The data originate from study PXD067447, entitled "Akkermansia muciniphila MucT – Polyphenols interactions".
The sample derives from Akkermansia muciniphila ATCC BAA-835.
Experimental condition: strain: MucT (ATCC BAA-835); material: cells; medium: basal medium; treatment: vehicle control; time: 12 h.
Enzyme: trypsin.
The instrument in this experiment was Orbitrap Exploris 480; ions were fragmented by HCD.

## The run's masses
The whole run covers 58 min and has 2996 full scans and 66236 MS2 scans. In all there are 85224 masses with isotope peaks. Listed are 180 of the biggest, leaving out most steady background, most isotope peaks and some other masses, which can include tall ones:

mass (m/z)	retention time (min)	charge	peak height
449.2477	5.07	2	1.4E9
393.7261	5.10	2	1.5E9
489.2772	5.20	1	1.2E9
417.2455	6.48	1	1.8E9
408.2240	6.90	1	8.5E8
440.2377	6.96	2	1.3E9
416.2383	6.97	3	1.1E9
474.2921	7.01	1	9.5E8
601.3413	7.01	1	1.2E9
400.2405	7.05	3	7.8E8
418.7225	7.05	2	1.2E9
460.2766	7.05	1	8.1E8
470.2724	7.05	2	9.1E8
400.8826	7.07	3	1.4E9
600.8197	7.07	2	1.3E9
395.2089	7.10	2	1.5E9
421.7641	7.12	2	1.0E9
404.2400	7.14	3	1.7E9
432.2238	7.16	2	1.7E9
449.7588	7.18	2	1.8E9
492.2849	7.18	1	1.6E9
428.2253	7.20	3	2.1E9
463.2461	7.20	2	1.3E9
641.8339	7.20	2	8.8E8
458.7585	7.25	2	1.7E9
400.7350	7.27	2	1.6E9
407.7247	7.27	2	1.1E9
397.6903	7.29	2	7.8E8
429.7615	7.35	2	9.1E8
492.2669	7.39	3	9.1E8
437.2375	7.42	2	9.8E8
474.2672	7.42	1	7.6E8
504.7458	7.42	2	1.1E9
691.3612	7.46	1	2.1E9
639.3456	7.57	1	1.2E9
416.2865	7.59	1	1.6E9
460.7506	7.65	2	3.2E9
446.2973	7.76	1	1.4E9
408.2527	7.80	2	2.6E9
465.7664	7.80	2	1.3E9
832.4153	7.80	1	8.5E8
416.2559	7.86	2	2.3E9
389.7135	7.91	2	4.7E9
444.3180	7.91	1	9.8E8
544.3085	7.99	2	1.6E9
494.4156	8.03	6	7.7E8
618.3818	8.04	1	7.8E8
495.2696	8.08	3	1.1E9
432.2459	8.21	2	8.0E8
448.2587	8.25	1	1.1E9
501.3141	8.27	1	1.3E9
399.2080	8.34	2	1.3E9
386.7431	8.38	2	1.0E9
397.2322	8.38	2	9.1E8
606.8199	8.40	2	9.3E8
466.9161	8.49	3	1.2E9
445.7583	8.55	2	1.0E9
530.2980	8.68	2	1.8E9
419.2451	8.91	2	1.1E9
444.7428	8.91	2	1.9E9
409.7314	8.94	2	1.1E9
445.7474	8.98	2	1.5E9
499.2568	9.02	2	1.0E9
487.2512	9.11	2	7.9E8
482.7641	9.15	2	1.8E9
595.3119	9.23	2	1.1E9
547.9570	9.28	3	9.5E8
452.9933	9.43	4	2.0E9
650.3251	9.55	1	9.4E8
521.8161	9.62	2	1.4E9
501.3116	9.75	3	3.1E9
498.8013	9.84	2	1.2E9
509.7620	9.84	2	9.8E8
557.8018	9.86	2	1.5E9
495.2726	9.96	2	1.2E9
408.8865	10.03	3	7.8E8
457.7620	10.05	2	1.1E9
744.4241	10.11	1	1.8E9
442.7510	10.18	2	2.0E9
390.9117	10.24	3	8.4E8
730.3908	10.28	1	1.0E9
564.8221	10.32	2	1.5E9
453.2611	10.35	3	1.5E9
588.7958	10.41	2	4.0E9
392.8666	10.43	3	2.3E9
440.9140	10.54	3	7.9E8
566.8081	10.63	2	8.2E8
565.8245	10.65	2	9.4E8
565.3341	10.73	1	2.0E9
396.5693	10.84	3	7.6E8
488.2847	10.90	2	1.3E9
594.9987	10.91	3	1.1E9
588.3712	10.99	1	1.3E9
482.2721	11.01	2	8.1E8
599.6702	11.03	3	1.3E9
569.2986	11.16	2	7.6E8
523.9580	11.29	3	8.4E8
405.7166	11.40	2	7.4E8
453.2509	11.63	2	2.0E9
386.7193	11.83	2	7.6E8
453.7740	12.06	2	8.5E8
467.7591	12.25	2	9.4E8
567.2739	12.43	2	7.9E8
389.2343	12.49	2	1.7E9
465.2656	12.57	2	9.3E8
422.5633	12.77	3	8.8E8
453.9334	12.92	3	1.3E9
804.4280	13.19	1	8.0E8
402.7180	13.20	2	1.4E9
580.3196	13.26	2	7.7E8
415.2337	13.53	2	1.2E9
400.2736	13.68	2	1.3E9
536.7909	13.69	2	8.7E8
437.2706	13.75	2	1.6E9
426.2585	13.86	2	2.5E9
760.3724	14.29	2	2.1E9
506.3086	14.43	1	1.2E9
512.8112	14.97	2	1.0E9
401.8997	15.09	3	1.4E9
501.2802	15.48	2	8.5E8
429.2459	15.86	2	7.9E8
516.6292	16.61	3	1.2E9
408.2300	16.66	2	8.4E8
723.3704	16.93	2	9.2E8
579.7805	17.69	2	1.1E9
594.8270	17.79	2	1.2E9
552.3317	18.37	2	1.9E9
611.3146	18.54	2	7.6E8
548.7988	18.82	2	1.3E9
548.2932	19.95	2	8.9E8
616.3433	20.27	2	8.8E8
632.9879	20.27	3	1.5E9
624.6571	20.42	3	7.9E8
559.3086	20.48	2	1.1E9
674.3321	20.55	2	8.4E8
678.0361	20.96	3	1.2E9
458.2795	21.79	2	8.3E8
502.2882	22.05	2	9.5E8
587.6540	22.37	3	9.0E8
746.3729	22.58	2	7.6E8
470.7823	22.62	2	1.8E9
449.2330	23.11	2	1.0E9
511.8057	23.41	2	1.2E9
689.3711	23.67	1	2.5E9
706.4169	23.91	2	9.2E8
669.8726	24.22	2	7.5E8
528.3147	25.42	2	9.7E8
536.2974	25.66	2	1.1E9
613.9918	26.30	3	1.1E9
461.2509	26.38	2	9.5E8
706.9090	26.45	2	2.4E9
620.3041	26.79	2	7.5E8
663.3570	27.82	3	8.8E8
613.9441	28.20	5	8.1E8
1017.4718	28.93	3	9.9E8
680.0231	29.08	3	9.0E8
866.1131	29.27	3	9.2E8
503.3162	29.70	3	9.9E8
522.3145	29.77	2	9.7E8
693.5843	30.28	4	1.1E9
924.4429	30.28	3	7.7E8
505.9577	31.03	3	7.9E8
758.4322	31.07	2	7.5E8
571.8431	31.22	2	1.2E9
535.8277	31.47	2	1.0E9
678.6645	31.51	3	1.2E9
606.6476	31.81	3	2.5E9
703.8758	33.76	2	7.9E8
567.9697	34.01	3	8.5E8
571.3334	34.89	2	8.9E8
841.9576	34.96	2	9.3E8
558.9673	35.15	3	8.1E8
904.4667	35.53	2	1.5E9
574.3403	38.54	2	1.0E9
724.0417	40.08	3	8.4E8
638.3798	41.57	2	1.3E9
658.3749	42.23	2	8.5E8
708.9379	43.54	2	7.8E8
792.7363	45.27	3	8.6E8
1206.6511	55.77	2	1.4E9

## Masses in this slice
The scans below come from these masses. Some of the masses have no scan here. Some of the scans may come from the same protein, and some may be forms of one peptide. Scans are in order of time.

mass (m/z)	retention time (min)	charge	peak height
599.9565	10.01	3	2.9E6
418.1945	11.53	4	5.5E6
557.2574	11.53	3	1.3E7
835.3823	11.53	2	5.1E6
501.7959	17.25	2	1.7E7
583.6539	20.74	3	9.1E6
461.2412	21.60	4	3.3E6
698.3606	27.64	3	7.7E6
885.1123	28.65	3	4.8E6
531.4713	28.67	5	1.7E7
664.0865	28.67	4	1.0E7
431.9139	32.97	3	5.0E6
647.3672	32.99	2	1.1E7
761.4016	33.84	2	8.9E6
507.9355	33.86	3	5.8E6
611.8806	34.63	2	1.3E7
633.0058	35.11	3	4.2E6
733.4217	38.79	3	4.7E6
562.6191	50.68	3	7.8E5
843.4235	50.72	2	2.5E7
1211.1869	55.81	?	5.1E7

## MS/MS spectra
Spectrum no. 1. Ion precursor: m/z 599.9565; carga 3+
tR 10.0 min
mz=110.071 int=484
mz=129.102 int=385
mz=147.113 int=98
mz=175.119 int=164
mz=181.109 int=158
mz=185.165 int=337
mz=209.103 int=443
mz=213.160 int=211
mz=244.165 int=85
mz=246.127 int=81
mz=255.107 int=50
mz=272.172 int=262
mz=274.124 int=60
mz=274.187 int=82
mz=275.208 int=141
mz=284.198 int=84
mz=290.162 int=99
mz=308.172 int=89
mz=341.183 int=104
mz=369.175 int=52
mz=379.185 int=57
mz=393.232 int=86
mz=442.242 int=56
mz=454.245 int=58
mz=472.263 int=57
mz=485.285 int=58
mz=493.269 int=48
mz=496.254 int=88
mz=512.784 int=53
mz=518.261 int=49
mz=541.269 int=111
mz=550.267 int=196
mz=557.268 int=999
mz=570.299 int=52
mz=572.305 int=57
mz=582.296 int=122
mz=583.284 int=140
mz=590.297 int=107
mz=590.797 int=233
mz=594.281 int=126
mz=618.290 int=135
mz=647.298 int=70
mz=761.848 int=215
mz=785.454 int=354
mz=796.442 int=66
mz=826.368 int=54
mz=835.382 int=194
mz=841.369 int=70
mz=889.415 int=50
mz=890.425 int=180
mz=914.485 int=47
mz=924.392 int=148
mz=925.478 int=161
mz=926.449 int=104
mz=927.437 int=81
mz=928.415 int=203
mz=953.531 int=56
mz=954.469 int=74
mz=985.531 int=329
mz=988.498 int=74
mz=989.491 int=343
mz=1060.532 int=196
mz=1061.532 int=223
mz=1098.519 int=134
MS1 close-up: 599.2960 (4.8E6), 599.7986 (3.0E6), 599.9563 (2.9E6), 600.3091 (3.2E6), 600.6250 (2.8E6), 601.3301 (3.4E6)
ID: KFSEAHGISGHEDEVR
Reliability: secure, 99%
From: Glutamyl aminopeptidase (Amuc_1103, B2UR44)
Explained peaks: 175.119 = y1, 274.187 = y2, 518.261 = y4, 647.298 = y5, 841.369 = y7, 928.415 = y8, 1098.519 = y10, 618.290 = y11++, 761.848 = y14++, 835.382 = y15++, 379.185 = b7++, 826.368 = y15-H2O++, 594.281 = parent-NH3+++, 308.172 = int(HGI), 110.071 = imm H

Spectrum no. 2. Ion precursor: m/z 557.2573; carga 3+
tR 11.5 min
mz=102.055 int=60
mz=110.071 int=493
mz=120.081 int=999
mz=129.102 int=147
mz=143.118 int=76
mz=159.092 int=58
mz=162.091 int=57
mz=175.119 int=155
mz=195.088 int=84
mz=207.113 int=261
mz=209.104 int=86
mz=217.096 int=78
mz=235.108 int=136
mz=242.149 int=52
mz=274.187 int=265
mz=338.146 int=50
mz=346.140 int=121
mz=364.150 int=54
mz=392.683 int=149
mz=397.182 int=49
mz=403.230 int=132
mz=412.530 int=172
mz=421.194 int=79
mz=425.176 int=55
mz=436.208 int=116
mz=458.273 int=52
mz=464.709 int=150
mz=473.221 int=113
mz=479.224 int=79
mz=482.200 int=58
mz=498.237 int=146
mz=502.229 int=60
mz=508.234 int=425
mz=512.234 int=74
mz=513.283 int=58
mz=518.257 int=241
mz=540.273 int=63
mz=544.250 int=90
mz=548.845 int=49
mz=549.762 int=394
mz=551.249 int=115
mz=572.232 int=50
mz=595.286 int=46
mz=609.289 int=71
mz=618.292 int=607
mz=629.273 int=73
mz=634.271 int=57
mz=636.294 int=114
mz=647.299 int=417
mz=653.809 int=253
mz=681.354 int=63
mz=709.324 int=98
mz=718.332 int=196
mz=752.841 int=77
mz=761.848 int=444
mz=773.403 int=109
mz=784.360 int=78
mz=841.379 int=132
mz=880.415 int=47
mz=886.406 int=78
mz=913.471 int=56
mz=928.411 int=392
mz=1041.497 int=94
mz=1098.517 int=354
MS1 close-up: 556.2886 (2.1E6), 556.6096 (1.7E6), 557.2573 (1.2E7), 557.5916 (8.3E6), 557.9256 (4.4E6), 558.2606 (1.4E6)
Against scan 1, the neutral mass is about 128.10 Da lighter. Recurring here: scan 1's y2, y4, y5, y7, y8, y10, y11++ and y14++.
ID: FSEAHGISGHEDEVR
Reliability: secure, 99%
From: Glutamyl aminopeptidase (Amuc_1103, B2UR44)
Explained peaks: 175.119 = y1, 274.187 = y2, 403.230 = y3, 518.257 = y4, 647.299 = y5, 784.360 = y6, 392.683 = y6++, 841.379 = y7, 421.194 = y7++, 928.411 = y8, 464.709 = y8++, 1041.497 = y9, 1098.517 = y10, 549.762 = y10++, 618.292 = y11++, 653.809 = y12++, 436.208 = y12+++, 718.332 = y13++, 479.224 = y13+++, 761.848 = y14++, 508.234 = y14+++, 235.108 = b2, 364.150 = b3, 629.273 = b6, 886.406 = b9, 512.234 = b10++, 634.271 = b12++, 609.289 = y11-H2O++, 709.324 = y13-H2O++, 752.841 = y14-H2O++, 217.096 = b2-H2O, 346.140 = b3-H2O, 207.113 = a2, 551.249 = parent-H2O+++, 195.088 = int(HG), 209.104 = int(AH), 338.146 = int(EAH), 425.176 = int(SEAH), 102.055 = imm E, 110.071 = imm H, 120.081 = imm F

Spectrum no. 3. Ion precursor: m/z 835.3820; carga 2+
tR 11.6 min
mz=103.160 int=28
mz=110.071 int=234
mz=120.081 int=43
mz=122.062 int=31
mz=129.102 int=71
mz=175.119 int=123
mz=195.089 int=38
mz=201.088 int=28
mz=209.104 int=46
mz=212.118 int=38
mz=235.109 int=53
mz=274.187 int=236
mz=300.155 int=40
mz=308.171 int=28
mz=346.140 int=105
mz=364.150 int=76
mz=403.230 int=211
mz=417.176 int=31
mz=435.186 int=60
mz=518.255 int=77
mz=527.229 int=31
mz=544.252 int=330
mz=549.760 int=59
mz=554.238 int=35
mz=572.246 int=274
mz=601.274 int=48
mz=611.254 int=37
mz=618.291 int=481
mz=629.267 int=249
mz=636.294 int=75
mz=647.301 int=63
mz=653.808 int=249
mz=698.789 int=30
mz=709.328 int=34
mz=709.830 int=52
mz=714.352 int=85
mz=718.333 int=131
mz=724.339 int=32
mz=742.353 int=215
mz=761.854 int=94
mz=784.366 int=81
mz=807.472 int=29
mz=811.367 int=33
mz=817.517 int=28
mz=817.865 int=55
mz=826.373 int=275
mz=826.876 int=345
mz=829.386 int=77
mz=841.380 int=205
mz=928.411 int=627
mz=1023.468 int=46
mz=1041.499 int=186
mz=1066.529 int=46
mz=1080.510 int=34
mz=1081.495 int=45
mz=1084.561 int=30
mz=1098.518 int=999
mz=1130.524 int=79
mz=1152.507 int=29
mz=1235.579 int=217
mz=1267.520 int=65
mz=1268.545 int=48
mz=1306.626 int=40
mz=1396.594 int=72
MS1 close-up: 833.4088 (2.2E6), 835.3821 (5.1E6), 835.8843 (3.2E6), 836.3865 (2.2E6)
The same neutral mass as scan 2, at another charge and at about the same time. Recurring here: that scan's y8, y9, y10, y10++, y11++, y12++, y13++ and y14++.
ID: FSEAHGISGHEDEVR
Reliability: secure, 99%
From: Glutamyl aminopeptidase (Amuc_1103, B2UR44)
Explained peaks: 175.119 = y1, 274.187 = y2, 403.230 = y3, 518.255 = y4, 647.301 = y5, 784.366 = y6, 841.380 = y7, 928.411 = y8, 1041.499 = y9, 1098.518 = y10, 549.760 = y10++, 1235.579 = y11, 618.291 = y11++, 1306.626 = y12, 653.808 = y12++, 718.333 = y13++, 761.854 = y14++, 235.109 = b2, 364.150 = b3, 435.186 = b4, 572.246 = b5, 629.267 = b6, 742.353 = b7, 829.386 = b8, 1023.468 = b10, 1152.507 = b11, 1267.520 = b12, 1396.594 = b13, 698.789 = b13++, 1080.510 = y10-H2O, 1081.495 = y10-NH3, 709.328 = y13-H2O++, 346.140 = b3-H2O, 417.176 = b4-H2O, 554.238 = b5-H2O, 611.254 = b6-H2O, 724.339 = b7-H2O, 811.367 = b8-H2O, 544.252 = a5, 601.274 = a6, 714.352 = a7, 826.373 = parent-H2O++, 826.876 = parent-NH3++, 195.089 = int(HG), 201.088 = int(EA), 209.104 = int(AH), 308.171 = int(HGI), 110.071 = imm H, 120.081 = imm F, 709.830 = y13-H2O++ M+1

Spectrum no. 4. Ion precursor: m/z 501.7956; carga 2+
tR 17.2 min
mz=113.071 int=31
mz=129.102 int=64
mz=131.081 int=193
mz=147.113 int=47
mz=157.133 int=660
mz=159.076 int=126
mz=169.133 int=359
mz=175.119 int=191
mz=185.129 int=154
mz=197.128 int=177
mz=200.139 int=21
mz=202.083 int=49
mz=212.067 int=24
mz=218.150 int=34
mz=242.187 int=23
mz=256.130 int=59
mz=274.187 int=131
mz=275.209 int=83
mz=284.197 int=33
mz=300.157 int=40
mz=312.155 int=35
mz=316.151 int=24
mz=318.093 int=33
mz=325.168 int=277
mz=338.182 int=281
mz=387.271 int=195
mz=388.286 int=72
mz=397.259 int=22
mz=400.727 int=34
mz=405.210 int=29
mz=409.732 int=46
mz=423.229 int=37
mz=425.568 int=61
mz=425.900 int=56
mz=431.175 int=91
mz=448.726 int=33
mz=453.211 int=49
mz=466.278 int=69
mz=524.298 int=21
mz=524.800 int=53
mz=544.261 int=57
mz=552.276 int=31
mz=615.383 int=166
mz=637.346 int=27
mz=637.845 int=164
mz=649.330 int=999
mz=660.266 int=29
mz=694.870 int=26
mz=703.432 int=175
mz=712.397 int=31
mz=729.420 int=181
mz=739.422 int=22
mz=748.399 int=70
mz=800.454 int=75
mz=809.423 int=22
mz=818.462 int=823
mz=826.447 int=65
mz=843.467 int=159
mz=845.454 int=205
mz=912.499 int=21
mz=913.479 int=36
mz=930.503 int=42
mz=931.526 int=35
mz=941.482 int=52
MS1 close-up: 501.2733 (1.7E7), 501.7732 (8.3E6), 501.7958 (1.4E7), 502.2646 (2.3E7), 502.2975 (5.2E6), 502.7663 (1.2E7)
ID: AIDSDLLKK
Reliability: secure, 99%
From: Glutamyl aminopeptidase (Amuc_1103, B2UR44)
Explained peaks: 147.113 = y1, 275.209 = y2, 388.286 = y3, 703.432 = y6, 818.462 = y7, 409.732 = y7++, 466.278 = y8++, 185.129 = b2, 300.157 = b3, 129.102 = y1-H2O, 800.454 = y7-H2O, 400.727 = y7-H2O++, 157.133 = a2, 316.151 = int(IDS), 318.093 = int(DSD), 431.175 = int(IDSD)
Likely interfering peptide: SAPVPVDYR/2 at m/z 502.27, with 159.076 = b2, 175.119 = y1, 256.130 = b3, 338.182 = y2, 453.211 = y3, 552.276 = y4, 649.330 = y5, 748.399 = y6, 845.454 = y7

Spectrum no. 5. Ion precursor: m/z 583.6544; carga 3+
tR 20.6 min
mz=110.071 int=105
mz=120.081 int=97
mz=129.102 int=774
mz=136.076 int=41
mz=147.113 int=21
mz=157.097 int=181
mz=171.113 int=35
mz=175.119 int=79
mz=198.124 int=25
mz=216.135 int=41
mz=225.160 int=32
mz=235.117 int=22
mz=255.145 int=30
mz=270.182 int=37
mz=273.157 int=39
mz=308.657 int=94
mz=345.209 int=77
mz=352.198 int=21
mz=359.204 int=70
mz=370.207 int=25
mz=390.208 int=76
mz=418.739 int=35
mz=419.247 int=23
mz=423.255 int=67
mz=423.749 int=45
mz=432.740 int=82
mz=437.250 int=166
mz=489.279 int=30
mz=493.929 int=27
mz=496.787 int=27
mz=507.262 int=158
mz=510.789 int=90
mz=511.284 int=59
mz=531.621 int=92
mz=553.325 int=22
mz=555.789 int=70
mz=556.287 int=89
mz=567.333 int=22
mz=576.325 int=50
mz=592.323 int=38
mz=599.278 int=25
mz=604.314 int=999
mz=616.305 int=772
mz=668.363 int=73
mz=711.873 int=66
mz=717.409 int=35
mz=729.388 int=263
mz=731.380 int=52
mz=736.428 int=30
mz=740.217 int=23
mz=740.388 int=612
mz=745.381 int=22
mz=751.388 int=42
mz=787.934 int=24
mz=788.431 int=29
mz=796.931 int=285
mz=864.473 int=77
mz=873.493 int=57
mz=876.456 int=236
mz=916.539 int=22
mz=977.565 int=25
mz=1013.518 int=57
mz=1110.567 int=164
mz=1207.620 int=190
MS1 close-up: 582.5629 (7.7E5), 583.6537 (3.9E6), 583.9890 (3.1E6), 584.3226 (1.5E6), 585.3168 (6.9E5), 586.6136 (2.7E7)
ID: GVIGSKPPHFLPESQR
Reliability: secure, 99%
From: Glutamyl aminopeptidase (Amuc_1103, B2UR44)
Explained peaks: 175.119 = y1, 390.208 = y3, 616.305 = y5, 308.657 = y5++, 729.388 = y6, 876.456 = y7, 1013.518 = y8, 507.262 = y8++, 1110.567 = y9, 555.789 = y9++, 1207.620 = y10, 604.314 = y10++, 668.363 = y11++, 711.873 = y12++, 740.388 = y13++, 493.929 = y13+++, 796.931 = y14++, 531.621 = y14+++, 157.097 = b2, 270.182 = b3, 736.428 = b8, 873.493 = b9, 437.250 = b9++, 510.789 = b10++, 567.333 = b11++, 599.278 = y5-NH3, 731.380 = y13-H2O++, 129.102 = a2, 171.113 = int(IG), 198.124 = int(SK-H2O), 216.135 = int(SK), 235.117 = int(PH), 255.145 = int(GSK-H2O), 273.157 = int(GSK), 370.207 = int(GSKP), 592.323 = int(PPHFL), 110.071 = imm H, 120.081 = imm F, 556.287 = y9++ M+1

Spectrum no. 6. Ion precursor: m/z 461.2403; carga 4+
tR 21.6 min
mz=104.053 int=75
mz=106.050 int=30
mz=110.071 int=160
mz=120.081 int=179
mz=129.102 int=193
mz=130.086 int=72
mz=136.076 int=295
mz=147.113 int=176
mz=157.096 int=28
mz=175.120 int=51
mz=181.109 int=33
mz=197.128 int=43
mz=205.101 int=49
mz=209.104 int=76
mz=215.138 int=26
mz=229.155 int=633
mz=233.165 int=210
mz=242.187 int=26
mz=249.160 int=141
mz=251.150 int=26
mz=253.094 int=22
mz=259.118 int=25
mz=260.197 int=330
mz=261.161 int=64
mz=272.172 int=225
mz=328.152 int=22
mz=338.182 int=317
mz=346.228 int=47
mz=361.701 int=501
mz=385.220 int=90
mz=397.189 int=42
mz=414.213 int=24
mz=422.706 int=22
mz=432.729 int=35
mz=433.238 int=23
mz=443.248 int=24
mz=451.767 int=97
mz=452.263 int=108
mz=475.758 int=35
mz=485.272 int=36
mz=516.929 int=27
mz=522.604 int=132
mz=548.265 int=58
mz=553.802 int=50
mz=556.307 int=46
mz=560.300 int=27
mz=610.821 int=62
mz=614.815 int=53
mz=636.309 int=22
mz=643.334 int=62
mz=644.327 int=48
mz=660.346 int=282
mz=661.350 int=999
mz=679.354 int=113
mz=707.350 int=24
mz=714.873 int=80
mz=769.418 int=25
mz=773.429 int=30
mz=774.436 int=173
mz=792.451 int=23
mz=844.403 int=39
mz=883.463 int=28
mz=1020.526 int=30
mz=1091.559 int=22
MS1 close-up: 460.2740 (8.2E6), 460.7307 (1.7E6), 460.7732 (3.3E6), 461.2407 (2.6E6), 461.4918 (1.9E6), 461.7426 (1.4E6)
ID: YIHAHNGVLDLRDYR
Reliability: secure, 99%
From: Glutamyl aminopeptidase (Amuc_1103, B2UR44)
Explained peaks: 175.120 = y1, 338.182 = y2, 361.701 = y5++, 475.758 = y7++, 553.802 = y9++, 610.821 = y10++, 679.354 = y11++, 714.873 = y12++, 522.604 = y13+++, 560.300 = y14+++, 414.213 = b3, 397.189 = b7++, 249.160 = a2, 385.220 = int(DLR), 110.071 = imm H, 136.076 = imm Y

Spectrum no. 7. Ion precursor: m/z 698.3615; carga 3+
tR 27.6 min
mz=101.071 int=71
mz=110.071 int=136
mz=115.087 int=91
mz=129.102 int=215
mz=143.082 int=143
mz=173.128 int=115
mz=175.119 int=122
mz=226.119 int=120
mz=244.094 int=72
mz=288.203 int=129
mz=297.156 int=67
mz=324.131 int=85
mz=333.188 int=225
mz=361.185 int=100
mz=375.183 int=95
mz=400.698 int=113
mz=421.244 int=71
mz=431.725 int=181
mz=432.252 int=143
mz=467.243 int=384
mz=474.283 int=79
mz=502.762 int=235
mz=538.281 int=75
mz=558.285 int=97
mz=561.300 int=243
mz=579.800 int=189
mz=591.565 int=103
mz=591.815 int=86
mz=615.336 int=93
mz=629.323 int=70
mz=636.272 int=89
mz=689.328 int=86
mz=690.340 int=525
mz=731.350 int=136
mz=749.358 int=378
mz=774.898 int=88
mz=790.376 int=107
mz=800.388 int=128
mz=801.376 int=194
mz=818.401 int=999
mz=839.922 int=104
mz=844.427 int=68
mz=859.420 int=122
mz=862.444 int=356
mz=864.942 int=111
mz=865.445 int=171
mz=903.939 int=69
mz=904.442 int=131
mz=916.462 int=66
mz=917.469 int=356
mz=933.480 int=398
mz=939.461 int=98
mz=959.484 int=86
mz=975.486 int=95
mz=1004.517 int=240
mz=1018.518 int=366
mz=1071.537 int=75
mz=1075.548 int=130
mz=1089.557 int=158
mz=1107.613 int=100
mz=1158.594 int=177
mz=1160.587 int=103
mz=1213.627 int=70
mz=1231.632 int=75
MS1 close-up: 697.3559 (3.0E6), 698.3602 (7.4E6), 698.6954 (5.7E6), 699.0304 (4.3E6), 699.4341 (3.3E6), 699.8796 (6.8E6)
ID: EGHPNTLIAAATVQEEVGTR
Reliability: secure, 99%
From: Glutamyl aminopeptidase (Amuc_1103, B2UR44)
Explained peaks: 175.119 = y1, 333.188 = y3, 432.252 = y4, 561.300 = y5, 690.340 = y6, 818.401 = y7, 917.469 = y8, 1018.518 = y9, 1089.557 = y10, 1160.587 = y11, 1231.632 = y12, 324.131 = b3, 636.272 = b6, 749.358 = b7, 375.183 = b7++, 862.444 = b8, 431.725 = b8++, 933.480 = b9, 467.243 = b9++, 1004.517 = b10, 502.762 = b10++, 1075.548 = b11, 538.281 = b11++, 800.388 = y7-H2O, 801.376 = y7-NH3, 400.698 = y7-H2O++, 1071.537 = y10-H2O, 1213.627 = y12-H2O, 731.350 = b7-H2O, 844.427 = b8-H2O, 1158.594 = b12-H2O, 579.800 = b12-H2O++, 115.087 = int(AA-CO), 143.082 = int(AA), 101.071 = imm Q, 110.071 = imm H

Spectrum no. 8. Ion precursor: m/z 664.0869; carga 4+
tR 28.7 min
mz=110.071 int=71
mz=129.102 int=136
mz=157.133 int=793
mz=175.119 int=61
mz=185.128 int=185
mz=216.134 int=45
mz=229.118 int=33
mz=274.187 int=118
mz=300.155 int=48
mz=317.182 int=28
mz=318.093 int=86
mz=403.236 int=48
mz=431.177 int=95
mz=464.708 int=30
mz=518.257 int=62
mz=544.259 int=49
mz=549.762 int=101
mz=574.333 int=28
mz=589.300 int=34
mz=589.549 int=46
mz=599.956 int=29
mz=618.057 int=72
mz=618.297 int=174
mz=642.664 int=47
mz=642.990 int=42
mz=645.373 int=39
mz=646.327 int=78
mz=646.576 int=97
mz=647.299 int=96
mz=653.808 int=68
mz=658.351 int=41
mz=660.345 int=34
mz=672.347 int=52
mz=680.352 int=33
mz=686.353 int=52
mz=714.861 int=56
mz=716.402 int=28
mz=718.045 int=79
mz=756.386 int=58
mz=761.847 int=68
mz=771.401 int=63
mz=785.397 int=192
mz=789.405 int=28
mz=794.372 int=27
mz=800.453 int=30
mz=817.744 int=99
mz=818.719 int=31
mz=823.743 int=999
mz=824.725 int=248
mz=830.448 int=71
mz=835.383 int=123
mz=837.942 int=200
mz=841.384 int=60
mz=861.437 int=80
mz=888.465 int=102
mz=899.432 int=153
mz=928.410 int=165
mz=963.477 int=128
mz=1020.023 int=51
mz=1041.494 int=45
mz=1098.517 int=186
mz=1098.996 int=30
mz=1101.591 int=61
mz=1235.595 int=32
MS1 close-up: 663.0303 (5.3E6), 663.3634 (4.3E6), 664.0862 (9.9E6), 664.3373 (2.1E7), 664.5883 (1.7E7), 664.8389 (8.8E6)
Against scan 1, the neutral mass is about 855.47 Da heavier. Shared peaks include that scan's y4, y5, y7, y8, y10, y11++, y14++ and y15++.
ID: AIDSDLLKKFSEAHGISGHEDEVR
Reliability: secure, 99%
From: Glutamyl aminopeptidase (Amuc_1103, B2UR44)
Explained peaks: 175.119 = y1, 274.187 = y2, 403.236 = y3, 518.257 = y4, 647.299 = y5, 841.384 = y7, 928.410 = y8, 464.708 = y8++, 1041.494 = y9, 1098.517 = y10, 549.762 = y10++, 1235.595 = y11, 618.297 = y11++, 653.808 = y12++, 761.847 = y14++, 835.383 = y15++, 899.432 = y16++, 599.956 = y16+++, 963.477 = y17++, 642.664 = y17+++, 1020.023 = y18++, 680.352 = y18+++, 718.045 = y19+++, 756.386 = y20+++, 785.397 = y21+++, 589.300 = y21++++, 823.743 = y22+++, 618.057 = y22++++, 861.437 = y23+++, 646.327 = y23++++, 185.128 = b2, 300.155 = b3, 157.133 = a2, 229.118 = int(ID), 318.093 = int(DSD), 431.177 = int(IDSD), 110.071 = imm H, 589.549 = y21++++ M+1, 646.576 = y23++++ M+1
Likely interfering peptide: LLGTINAAGSALAR/2 at m/z 664.39, with 574.333 = y6, 645.373 = y7, 716.402 = y8, 830.448 = y9

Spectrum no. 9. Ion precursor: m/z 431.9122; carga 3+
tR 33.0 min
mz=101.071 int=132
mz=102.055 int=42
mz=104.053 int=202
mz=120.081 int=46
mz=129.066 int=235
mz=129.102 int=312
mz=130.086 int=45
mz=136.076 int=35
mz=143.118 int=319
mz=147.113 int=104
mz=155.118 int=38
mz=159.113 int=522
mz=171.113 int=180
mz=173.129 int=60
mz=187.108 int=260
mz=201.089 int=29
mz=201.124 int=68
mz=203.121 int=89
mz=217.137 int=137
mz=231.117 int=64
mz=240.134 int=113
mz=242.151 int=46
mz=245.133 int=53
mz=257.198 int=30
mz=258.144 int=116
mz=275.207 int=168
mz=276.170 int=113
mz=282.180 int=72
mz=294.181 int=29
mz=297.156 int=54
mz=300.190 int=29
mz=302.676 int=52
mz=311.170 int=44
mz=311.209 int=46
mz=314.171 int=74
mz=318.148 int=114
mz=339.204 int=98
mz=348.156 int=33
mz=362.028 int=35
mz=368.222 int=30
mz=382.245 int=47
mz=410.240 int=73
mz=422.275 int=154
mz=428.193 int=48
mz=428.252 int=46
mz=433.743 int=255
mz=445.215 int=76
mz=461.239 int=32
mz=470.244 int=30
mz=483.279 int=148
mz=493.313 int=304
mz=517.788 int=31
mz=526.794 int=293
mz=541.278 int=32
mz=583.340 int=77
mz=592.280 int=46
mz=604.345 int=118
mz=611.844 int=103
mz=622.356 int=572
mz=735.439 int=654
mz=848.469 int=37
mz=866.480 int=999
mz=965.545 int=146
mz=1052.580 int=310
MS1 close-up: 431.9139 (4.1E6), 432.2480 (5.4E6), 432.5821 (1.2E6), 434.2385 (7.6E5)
ID: AGLSVMIEAFKK
Reliability: secure, 99%
From: Glutamyl aminopeptidase (Amuc_1103, B2UR44)
Explained peaks: 147.113 = y1, 275.207 = y2, 422.275 = y3, 493.313 = y4, 622.356 = y5, 735.439 = y6, 368.222 = y6++, 866.480 = y7, 433.743 = y7++, 965.545 = y8, 483.279 = y8++, 1052.580 = y9, 526.794 = y9++, 583.340 = y10++, 611.844 = y11++, 129.066 = b2, 242.151 = b3, 428.252 = b5, 129.102 = y1-H2O, 130.086 = y1-NH3, 257.198 = y2-H2O, 604.345 = y5-H2O, 302.676 = y5-H2O++, 848.469 = y7-H2O, 517.788 = y9-H2O++, 311.170 = b4-H2O, 410.240 = b5-H2O, 541.278 = b6-H2O, 101.071 = a2, 143.118 = int(GL-CO), 159.113 = int(SV-CO), 171.113 = int(GL), 173.129 = int(LS-CO), 187.108 = int(SV), 201.089 = int(EA), 201.124 = int(LS), 203.121 = int(VM-CO), 217.137 = int(MI-CO), 231.117 = int(VM), 240.134 = int(GLS-H2O), 245.133 = int(MI), 258.144 = int(GLS), 276.170 = int(FK), 282.180 = int(LSV-H2O), 300.190 = int(LSV), 314.171 = int(IEA), 318.148 = int(SVM), 348.156 = int(EAF), 445.215 = int(MIEA), 461.239 = int(IEAF), 102.055 = imm E, 104.053 = imm M, 120.081 = imm F

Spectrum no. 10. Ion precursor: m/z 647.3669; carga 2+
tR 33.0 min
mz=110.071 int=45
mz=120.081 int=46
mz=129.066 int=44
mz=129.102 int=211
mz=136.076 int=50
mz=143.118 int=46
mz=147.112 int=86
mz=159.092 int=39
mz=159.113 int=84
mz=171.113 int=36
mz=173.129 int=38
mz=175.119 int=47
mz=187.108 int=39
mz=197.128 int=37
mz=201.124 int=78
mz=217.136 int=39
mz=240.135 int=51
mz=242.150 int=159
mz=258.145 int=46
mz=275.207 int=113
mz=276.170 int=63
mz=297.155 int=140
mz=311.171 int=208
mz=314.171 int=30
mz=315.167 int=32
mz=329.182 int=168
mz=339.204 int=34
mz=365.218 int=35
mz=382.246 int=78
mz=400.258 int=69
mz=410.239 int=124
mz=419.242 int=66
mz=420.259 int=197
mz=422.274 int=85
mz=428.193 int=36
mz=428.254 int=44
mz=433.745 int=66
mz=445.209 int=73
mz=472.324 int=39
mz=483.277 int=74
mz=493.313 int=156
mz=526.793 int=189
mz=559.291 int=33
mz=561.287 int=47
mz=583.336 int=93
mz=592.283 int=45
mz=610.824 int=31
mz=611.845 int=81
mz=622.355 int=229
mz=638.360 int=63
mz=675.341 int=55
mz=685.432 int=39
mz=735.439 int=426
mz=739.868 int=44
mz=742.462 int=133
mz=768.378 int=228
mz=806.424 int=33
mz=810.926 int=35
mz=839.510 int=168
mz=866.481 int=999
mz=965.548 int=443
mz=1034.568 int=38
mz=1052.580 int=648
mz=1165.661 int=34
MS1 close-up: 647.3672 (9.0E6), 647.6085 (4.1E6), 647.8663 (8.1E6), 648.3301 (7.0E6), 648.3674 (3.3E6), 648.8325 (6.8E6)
Same neutral mass as scan 9, in a different charge state and at about the same time. The peaks in common include scan 9's y7, y7++, y8, y8++, y9, y9++, y10++ and y11++.
ID: AGLSVMIEAFKK
Reliability: secure, 99%
From: Glutamyl aminopeptidase (Amuc_1103, B2UR44)
Explained peaks: 147.112 = y1, 275.207 = y2, 422.274 = y3, 493.313 = y4, 622.355 = y5, 735.439 = y6, 866.481 = y7, 433.745 = y7++, 965.548 = y8, 483.277 = y8++, 1052.580 = y9, 526.793 = y9++, 1165.661 = y10, 583.336 = y10++, 611.845 = y11++, 129.066 = b2, 242.150 = b3, 329.182 = b4, 428.254 = b5, 559.291 = b6, 129.102 = y1-H2O, 1034.568 = y9-H2O, 311.171 = b4-H2O, 410.239 = b5-H2O, 400.258 = a5, 638.360 = parent-H2O++, 143.118 = int(GL-CO), 159.113 = int(SV-CO), 171.113 = int(GL), 173.129 = int(LS-CO), 187.108 = int(SV), 201.124 = int(LS), 240.135 = int(GLS-H2O), 258.145 = int(GLS), 276.170 = int(FK), 314.171 = int(IEA), 445.209 = int(MIEA), 120.081 = imm F

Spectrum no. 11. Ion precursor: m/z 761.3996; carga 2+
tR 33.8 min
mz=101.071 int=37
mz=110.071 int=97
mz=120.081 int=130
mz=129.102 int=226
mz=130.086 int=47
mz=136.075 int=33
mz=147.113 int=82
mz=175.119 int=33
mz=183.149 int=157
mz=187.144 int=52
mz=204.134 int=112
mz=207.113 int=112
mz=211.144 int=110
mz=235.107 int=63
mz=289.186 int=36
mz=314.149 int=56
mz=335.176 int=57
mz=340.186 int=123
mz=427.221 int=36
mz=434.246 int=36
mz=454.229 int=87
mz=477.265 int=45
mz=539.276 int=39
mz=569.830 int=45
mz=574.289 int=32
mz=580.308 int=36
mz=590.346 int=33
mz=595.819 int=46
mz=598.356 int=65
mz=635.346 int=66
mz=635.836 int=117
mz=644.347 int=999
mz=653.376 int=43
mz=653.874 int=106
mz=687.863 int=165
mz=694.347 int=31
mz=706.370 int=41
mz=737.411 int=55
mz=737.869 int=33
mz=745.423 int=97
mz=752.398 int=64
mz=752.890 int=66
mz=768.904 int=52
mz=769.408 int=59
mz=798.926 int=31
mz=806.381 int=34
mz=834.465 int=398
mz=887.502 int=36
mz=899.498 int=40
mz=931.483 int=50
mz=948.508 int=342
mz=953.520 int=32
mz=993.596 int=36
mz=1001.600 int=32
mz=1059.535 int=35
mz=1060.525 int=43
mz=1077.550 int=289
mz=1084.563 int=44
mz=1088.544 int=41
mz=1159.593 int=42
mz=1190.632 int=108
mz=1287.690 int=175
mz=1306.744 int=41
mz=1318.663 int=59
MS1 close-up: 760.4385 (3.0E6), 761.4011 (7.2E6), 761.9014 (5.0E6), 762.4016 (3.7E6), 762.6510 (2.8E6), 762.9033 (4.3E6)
ID: FSPLENPFRVMGK
Reliability: secure, 99%
From: Glutamyl aminopeptidase (Amuc_1103, B2UR44)
Explained peaks: 147.113 = y1, 204.134 = y2, 335.176 = y3, 434.246 = y4, 590.346 = y5, 737.411 = y6, 834.465 = y7, 948.508 = y8, 1077.550 = y9, 539.276 = y9++, 1190.632 = y10, 595.819 = y10++, 1287.690 = y11, 644.347 = y11++, 687.863 = y12++, 235.107 = b2, 574.289 = b5, 1088.544 = b9, 1318.663 = b11, 129.102 = y1-H2O, 130.086 = y1-NH3, 931.483 = y8-NH3, 1059.535 = y9-H2O, 1060.525 = y9-NH3, 635.346 = y11-H2O++, 635.836 = y11-NH3++, 314.149 = b3-H2O, 207.113 = a2, 752.398 = parent-H2O++, 752.890 = parent-NH3++, 183.149 = int(PL-CO), 211.144 = int(PL), 340.186 = int(PLE), 427.221 = int(SPLE), 454.229 = int(PLEN), 120.081 = imm F

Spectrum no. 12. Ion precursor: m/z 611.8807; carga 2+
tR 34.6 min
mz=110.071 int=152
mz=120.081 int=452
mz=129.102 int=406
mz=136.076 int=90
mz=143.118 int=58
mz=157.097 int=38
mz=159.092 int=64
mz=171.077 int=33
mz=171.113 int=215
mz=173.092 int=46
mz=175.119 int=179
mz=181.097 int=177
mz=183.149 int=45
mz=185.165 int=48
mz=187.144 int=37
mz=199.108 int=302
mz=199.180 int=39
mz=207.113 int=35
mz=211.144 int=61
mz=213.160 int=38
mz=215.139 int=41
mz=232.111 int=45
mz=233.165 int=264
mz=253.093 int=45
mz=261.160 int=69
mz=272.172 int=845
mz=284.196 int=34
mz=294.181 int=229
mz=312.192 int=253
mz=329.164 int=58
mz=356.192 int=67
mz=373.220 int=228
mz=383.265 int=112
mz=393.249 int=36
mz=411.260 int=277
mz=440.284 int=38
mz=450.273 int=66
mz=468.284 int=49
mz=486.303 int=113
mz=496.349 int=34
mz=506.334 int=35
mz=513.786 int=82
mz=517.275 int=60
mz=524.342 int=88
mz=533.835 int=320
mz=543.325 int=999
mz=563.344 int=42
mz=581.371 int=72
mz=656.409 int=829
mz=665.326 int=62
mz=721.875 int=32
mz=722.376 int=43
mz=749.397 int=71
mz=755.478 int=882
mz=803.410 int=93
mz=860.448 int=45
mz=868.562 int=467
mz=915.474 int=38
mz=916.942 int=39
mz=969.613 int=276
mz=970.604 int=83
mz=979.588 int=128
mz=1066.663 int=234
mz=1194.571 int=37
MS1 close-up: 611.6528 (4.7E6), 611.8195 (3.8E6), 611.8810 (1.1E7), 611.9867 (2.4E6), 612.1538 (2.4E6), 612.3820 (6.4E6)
ID: GVPTIVLGIPTR
Reliability: secure, 99%
From: Glutamyl aminopeptidase (Amuc_1103, B2UR44)
Explained peaks: 175.119 = y1, 373.220 = y3, 486.303 = y4, 543.325 = y5, 656.409 = y6, 755.478 = y7, 868.562 = y8, 969.613 = y9, 1066.663 = y10, 533.835 = y10++, 157.097 = b2, 468.284 = b5, 356.192 = y3-NH3, 450.273 = b5-H2O, 129.102 = a2, 440.284 = a5, 143.118 = int(LG-CO), 171.113 = int(LG), 181.097 = int(PT-H2O), 183.149 = int(IP-CO), 185.165 = int(IV-CO), 187.144 = int(TI-CO), 199.108 = int(PT), 211.144 = int(IP), 213.160 = int(IV), 215.139 = int(TI), 284.196 = int(LGI), 294.181 = int(PTI-H2O), 312.192 = int(PTI), 383.265 = int(IVLG), 411.260 = int(VPTI), 524.342 = int(PTIVL)

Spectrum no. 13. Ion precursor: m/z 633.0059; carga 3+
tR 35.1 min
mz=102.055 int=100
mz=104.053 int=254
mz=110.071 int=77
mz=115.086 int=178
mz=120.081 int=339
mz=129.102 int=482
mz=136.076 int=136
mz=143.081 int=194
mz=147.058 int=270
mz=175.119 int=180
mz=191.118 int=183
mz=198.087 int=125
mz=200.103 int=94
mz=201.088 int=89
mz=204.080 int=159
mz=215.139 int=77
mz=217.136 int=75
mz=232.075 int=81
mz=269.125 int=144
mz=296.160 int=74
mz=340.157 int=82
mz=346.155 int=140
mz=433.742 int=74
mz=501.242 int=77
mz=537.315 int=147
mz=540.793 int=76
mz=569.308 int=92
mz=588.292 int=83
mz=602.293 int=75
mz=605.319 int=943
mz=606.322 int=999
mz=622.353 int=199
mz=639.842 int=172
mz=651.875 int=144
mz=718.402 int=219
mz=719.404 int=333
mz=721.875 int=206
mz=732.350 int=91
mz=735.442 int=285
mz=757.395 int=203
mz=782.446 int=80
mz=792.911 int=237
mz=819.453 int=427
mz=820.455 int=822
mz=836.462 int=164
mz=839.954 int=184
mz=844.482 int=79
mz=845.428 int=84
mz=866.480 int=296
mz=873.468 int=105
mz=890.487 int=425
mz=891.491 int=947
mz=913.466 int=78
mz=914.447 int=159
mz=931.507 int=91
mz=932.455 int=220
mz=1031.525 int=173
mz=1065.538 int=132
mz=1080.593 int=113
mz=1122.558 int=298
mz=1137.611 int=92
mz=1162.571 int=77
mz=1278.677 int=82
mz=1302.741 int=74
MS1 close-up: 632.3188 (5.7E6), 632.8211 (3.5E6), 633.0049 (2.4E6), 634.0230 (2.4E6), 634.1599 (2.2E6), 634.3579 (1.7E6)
Against scan 10, the neutral mass is about 603.28 Da heavier. The peaks in common include that scan's y5, y6, y7 and y7++. Moved by the same mass: scan 10's b2 to 732.350 (b7 here), b3 to 845.428 (b8 here), b4 to 932.455 (b9 here), b5 to 1031.525 (b10 here), b6 to 1162.571 (b11 here).
ID: AFDNRAGLSVMIEAFKK
Reliability: secure, 99%
From: Glutamyl aminopeptidase (Amuc_1103, B2UR44)
Explained peaks: 622.353 = y5, 735.442 = y6, 866.480 = y7, 433.742 = y7++, 782.446 = y14++, 839.954 = y15++, 732.350 = b7, 845.428 = b8, 932.455 = b9, 1031.525 = b10, 1162.571 = b11, 129.102 = y1-H2O, 605.319 = y5-NH3, 718.402 = y6-NH3, 914.447 = b9-H2O, 191.118 = a2, 102.055 = imm E, 104.053 = imm M, 120.081 = imm F

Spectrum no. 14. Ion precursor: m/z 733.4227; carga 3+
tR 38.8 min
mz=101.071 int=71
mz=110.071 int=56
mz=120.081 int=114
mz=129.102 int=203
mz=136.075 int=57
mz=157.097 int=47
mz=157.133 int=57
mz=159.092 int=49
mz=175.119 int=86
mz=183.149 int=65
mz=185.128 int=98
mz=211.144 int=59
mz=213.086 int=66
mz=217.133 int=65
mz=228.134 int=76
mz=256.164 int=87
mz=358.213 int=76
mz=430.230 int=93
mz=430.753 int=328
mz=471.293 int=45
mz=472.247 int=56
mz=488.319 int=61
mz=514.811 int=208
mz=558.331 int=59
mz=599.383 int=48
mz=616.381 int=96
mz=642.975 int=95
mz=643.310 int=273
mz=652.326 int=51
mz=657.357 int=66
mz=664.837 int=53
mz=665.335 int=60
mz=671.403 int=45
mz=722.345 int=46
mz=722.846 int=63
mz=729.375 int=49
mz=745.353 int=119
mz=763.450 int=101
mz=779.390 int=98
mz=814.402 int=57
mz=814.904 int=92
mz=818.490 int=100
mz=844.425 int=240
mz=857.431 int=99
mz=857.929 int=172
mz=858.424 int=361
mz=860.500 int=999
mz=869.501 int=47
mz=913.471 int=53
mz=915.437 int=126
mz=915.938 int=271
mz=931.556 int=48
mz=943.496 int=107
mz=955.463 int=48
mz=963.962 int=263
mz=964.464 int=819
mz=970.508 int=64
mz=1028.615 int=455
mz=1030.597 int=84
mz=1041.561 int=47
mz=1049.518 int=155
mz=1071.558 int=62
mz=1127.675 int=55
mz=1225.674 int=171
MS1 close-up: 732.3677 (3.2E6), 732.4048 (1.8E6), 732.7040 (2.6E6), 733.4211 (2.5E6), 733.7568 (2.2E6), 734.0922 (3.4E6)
ID: LAALAEKTALDAGIPFQLTVR
Reliability: secure, 99%
From: Glutamyl aminopeptidase (Amuc_1103, B2UR44)
Explained peaks: 175.119 = y1, 488.319 = y4, 616.381 = y5, 763.450 = y6, 860.500 = y7, 430.753 = y7++, 1030.597 = y9, 185.128 = b2, 256.164 = b3, 869.501 = b9, 1225.674 = b13, 358.213 = y3-NH3, 471.293 = y4-NH3, 157.133 = a2, 430.230 = int(AEKT), 101.071 = imm Q, 120.081 = imm F

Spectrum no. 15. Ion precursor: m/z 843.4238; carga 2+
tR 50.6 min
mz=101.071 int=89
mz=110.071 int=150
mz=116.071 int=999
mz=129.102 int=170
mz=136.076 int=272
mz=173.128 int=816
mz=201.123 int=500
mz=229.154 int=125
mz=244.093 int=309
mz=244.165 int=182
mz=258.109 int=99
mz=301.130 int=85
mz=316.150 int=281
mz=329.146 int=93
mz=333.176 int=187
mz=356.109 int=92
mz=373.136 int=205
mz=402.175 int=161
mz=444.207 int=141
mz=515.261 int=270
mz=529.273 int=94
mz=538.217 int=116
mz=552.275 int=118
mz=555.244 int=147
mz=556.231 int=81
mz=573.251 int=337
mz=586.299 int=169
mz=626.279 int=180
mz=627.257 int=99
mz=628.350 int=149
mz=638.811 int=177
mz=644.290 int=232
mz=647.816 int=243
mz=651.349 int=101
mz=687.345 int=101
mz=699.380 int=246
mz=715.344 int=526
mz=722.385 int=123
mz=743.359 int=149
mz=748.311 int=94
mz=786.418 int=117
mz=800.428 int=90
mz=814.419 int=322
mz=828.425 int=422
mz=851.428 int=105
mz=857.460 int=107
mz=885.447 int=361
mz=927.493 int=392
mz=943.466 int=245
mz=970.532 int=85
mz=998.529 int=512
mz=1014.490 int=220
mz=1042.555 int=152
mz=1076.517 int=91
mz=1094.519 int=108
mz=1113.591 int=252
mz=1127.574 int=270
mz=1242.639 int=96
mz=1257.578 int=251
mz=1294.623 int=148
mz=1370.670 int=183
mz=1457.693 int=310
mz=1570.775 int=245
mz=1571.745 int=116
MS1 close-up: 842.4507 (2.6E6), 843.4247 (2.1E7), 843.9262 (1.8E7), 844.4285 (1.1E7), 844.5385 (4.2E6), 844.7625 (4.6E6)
ID: SLDQEAVEALTHYLP
Reliability: secure, 99%
From: Glutamyl aminopeptidase (Amuc_1103, B2UR44)
Explained peaks: 116.071 = y1, 229.154 = y2, 529.273 = y4, 1042.555 = y9, 1113.591 = y10, 1242.639 = y11, 201.123 = b2, 316.150 = b3, 444.207 = b4, 573.251 = b5, 644.290 = b6, 743.359 = b7, 1294.623 = b12, 647.816 = b12++, 1457.693 = b13, 1570.775 = b14, 555.244 = b5-H2O, 556.231 = b5-NH3, 626.279 = b6-H2O, 627.257 = b6-NH3, 638.811 = b12-H2O++, 173.128 = a2, 244.093 = int(DQ), 258.109 = int(QE), 301.130 = int(HY), 329.146 = int(QEA), 373.136 = int(DQE), 402.175 = int(THY), 515.261 = int(LTHY), 101.071 = imm Q, 110.071 = imm H, 136.076 = imm Y

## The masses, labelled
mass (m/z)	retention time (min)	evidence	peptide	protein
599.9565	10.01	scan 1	KFSEAHGISGHEDEVR	Glutamyl aminopeptidase (B2UR44)
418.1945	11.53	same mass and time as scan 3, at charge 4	FSEAHGISGHEDEVR	Glutamyl aminopeptidase (B2UR44)
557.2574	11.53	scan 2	FSEAHGISGHEDEVR	Glutamyl aminopeptidase (B2UR44)
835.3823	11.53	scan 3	FSEAHGISGHEDEVR	Glutamyl aminopeptidase (B2UR44)
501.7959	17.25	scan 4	AIDSDLLKK	Glutamyl aminopeptidase (B2UR44)
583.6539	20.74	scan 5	GVIGSKPPHFLPESQR	Glutamyl aminopeptidase (B2UR44)
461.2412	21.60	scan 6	YIHAHNGVLDLRDYR	Glutamyl aminopeptidase (B2UR44)
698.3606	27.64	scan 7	EGHPNTLIAAATVQEEVGTR	Glutamyl aminopeptidase (B2UR44)
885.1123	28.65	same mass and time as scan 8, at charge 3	AIDSDLLKKFSEAHGISGHEDEVR	Glutamyl aminopeptidase (B2UR44)
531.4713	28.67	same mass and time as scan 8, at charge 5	AIDSDLLKKFSEAHGISGHEDEVR	Glutamyl aminopeptidase (B2UR44)
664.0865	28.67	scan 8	AIDSDLLKKFSEAHGISGHEDEVR	Glutamyl aminopeptidase (B2UR44)
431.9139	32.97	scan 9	AGLSVMIEAFKK	Glutamyl aminopeptidase (B2UR44)
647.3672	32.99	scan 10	AGLSVMIEAFKK	Glutamyl aminopeptidase (B2UR44)
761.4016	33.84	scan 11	FSPLENPFRVMGK	Glutamyl aminopeptidase (B2UR44)
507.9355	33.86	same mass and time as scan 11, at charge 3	FSPLENPFRVMGK	Glutamyl aminopeptidase (B2UR44)
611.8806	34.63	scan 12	GVPTIVLGIPTR	Glutamyl aminopeptidase (B2UR44)
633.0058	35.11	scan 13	AFDNRAGLSVMIEAFKK	Glutamyl aminopeptidase (B2UR44)
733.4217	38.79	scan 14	LAALAEKTALDAGIPFQLTVR	Glutamyl aminopeptidase (B2UR44)
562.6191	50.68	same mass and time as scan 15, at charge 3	SLDQEAVEALTHYLP	Glutamyl aminopeptidase (B2UR44)
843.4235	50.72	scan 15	SLDQEAVEALTHYLP	Glutamyl aminopeptidase (B2UR44)
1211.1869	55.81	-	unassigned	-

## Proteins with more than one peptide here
- Scans 1, 2, 3, 4, 5, 6, 7, 8, 9, 10, 11, 12, 13, 14 and 15: 13 peptides of Glutamyl aminopeptidase (Amuc_1103, B2UR44). These scans cover residues 2-25, 109-124, 163-192, 196-215, 271-291, 307-333 and 345-359 of its 359 residues.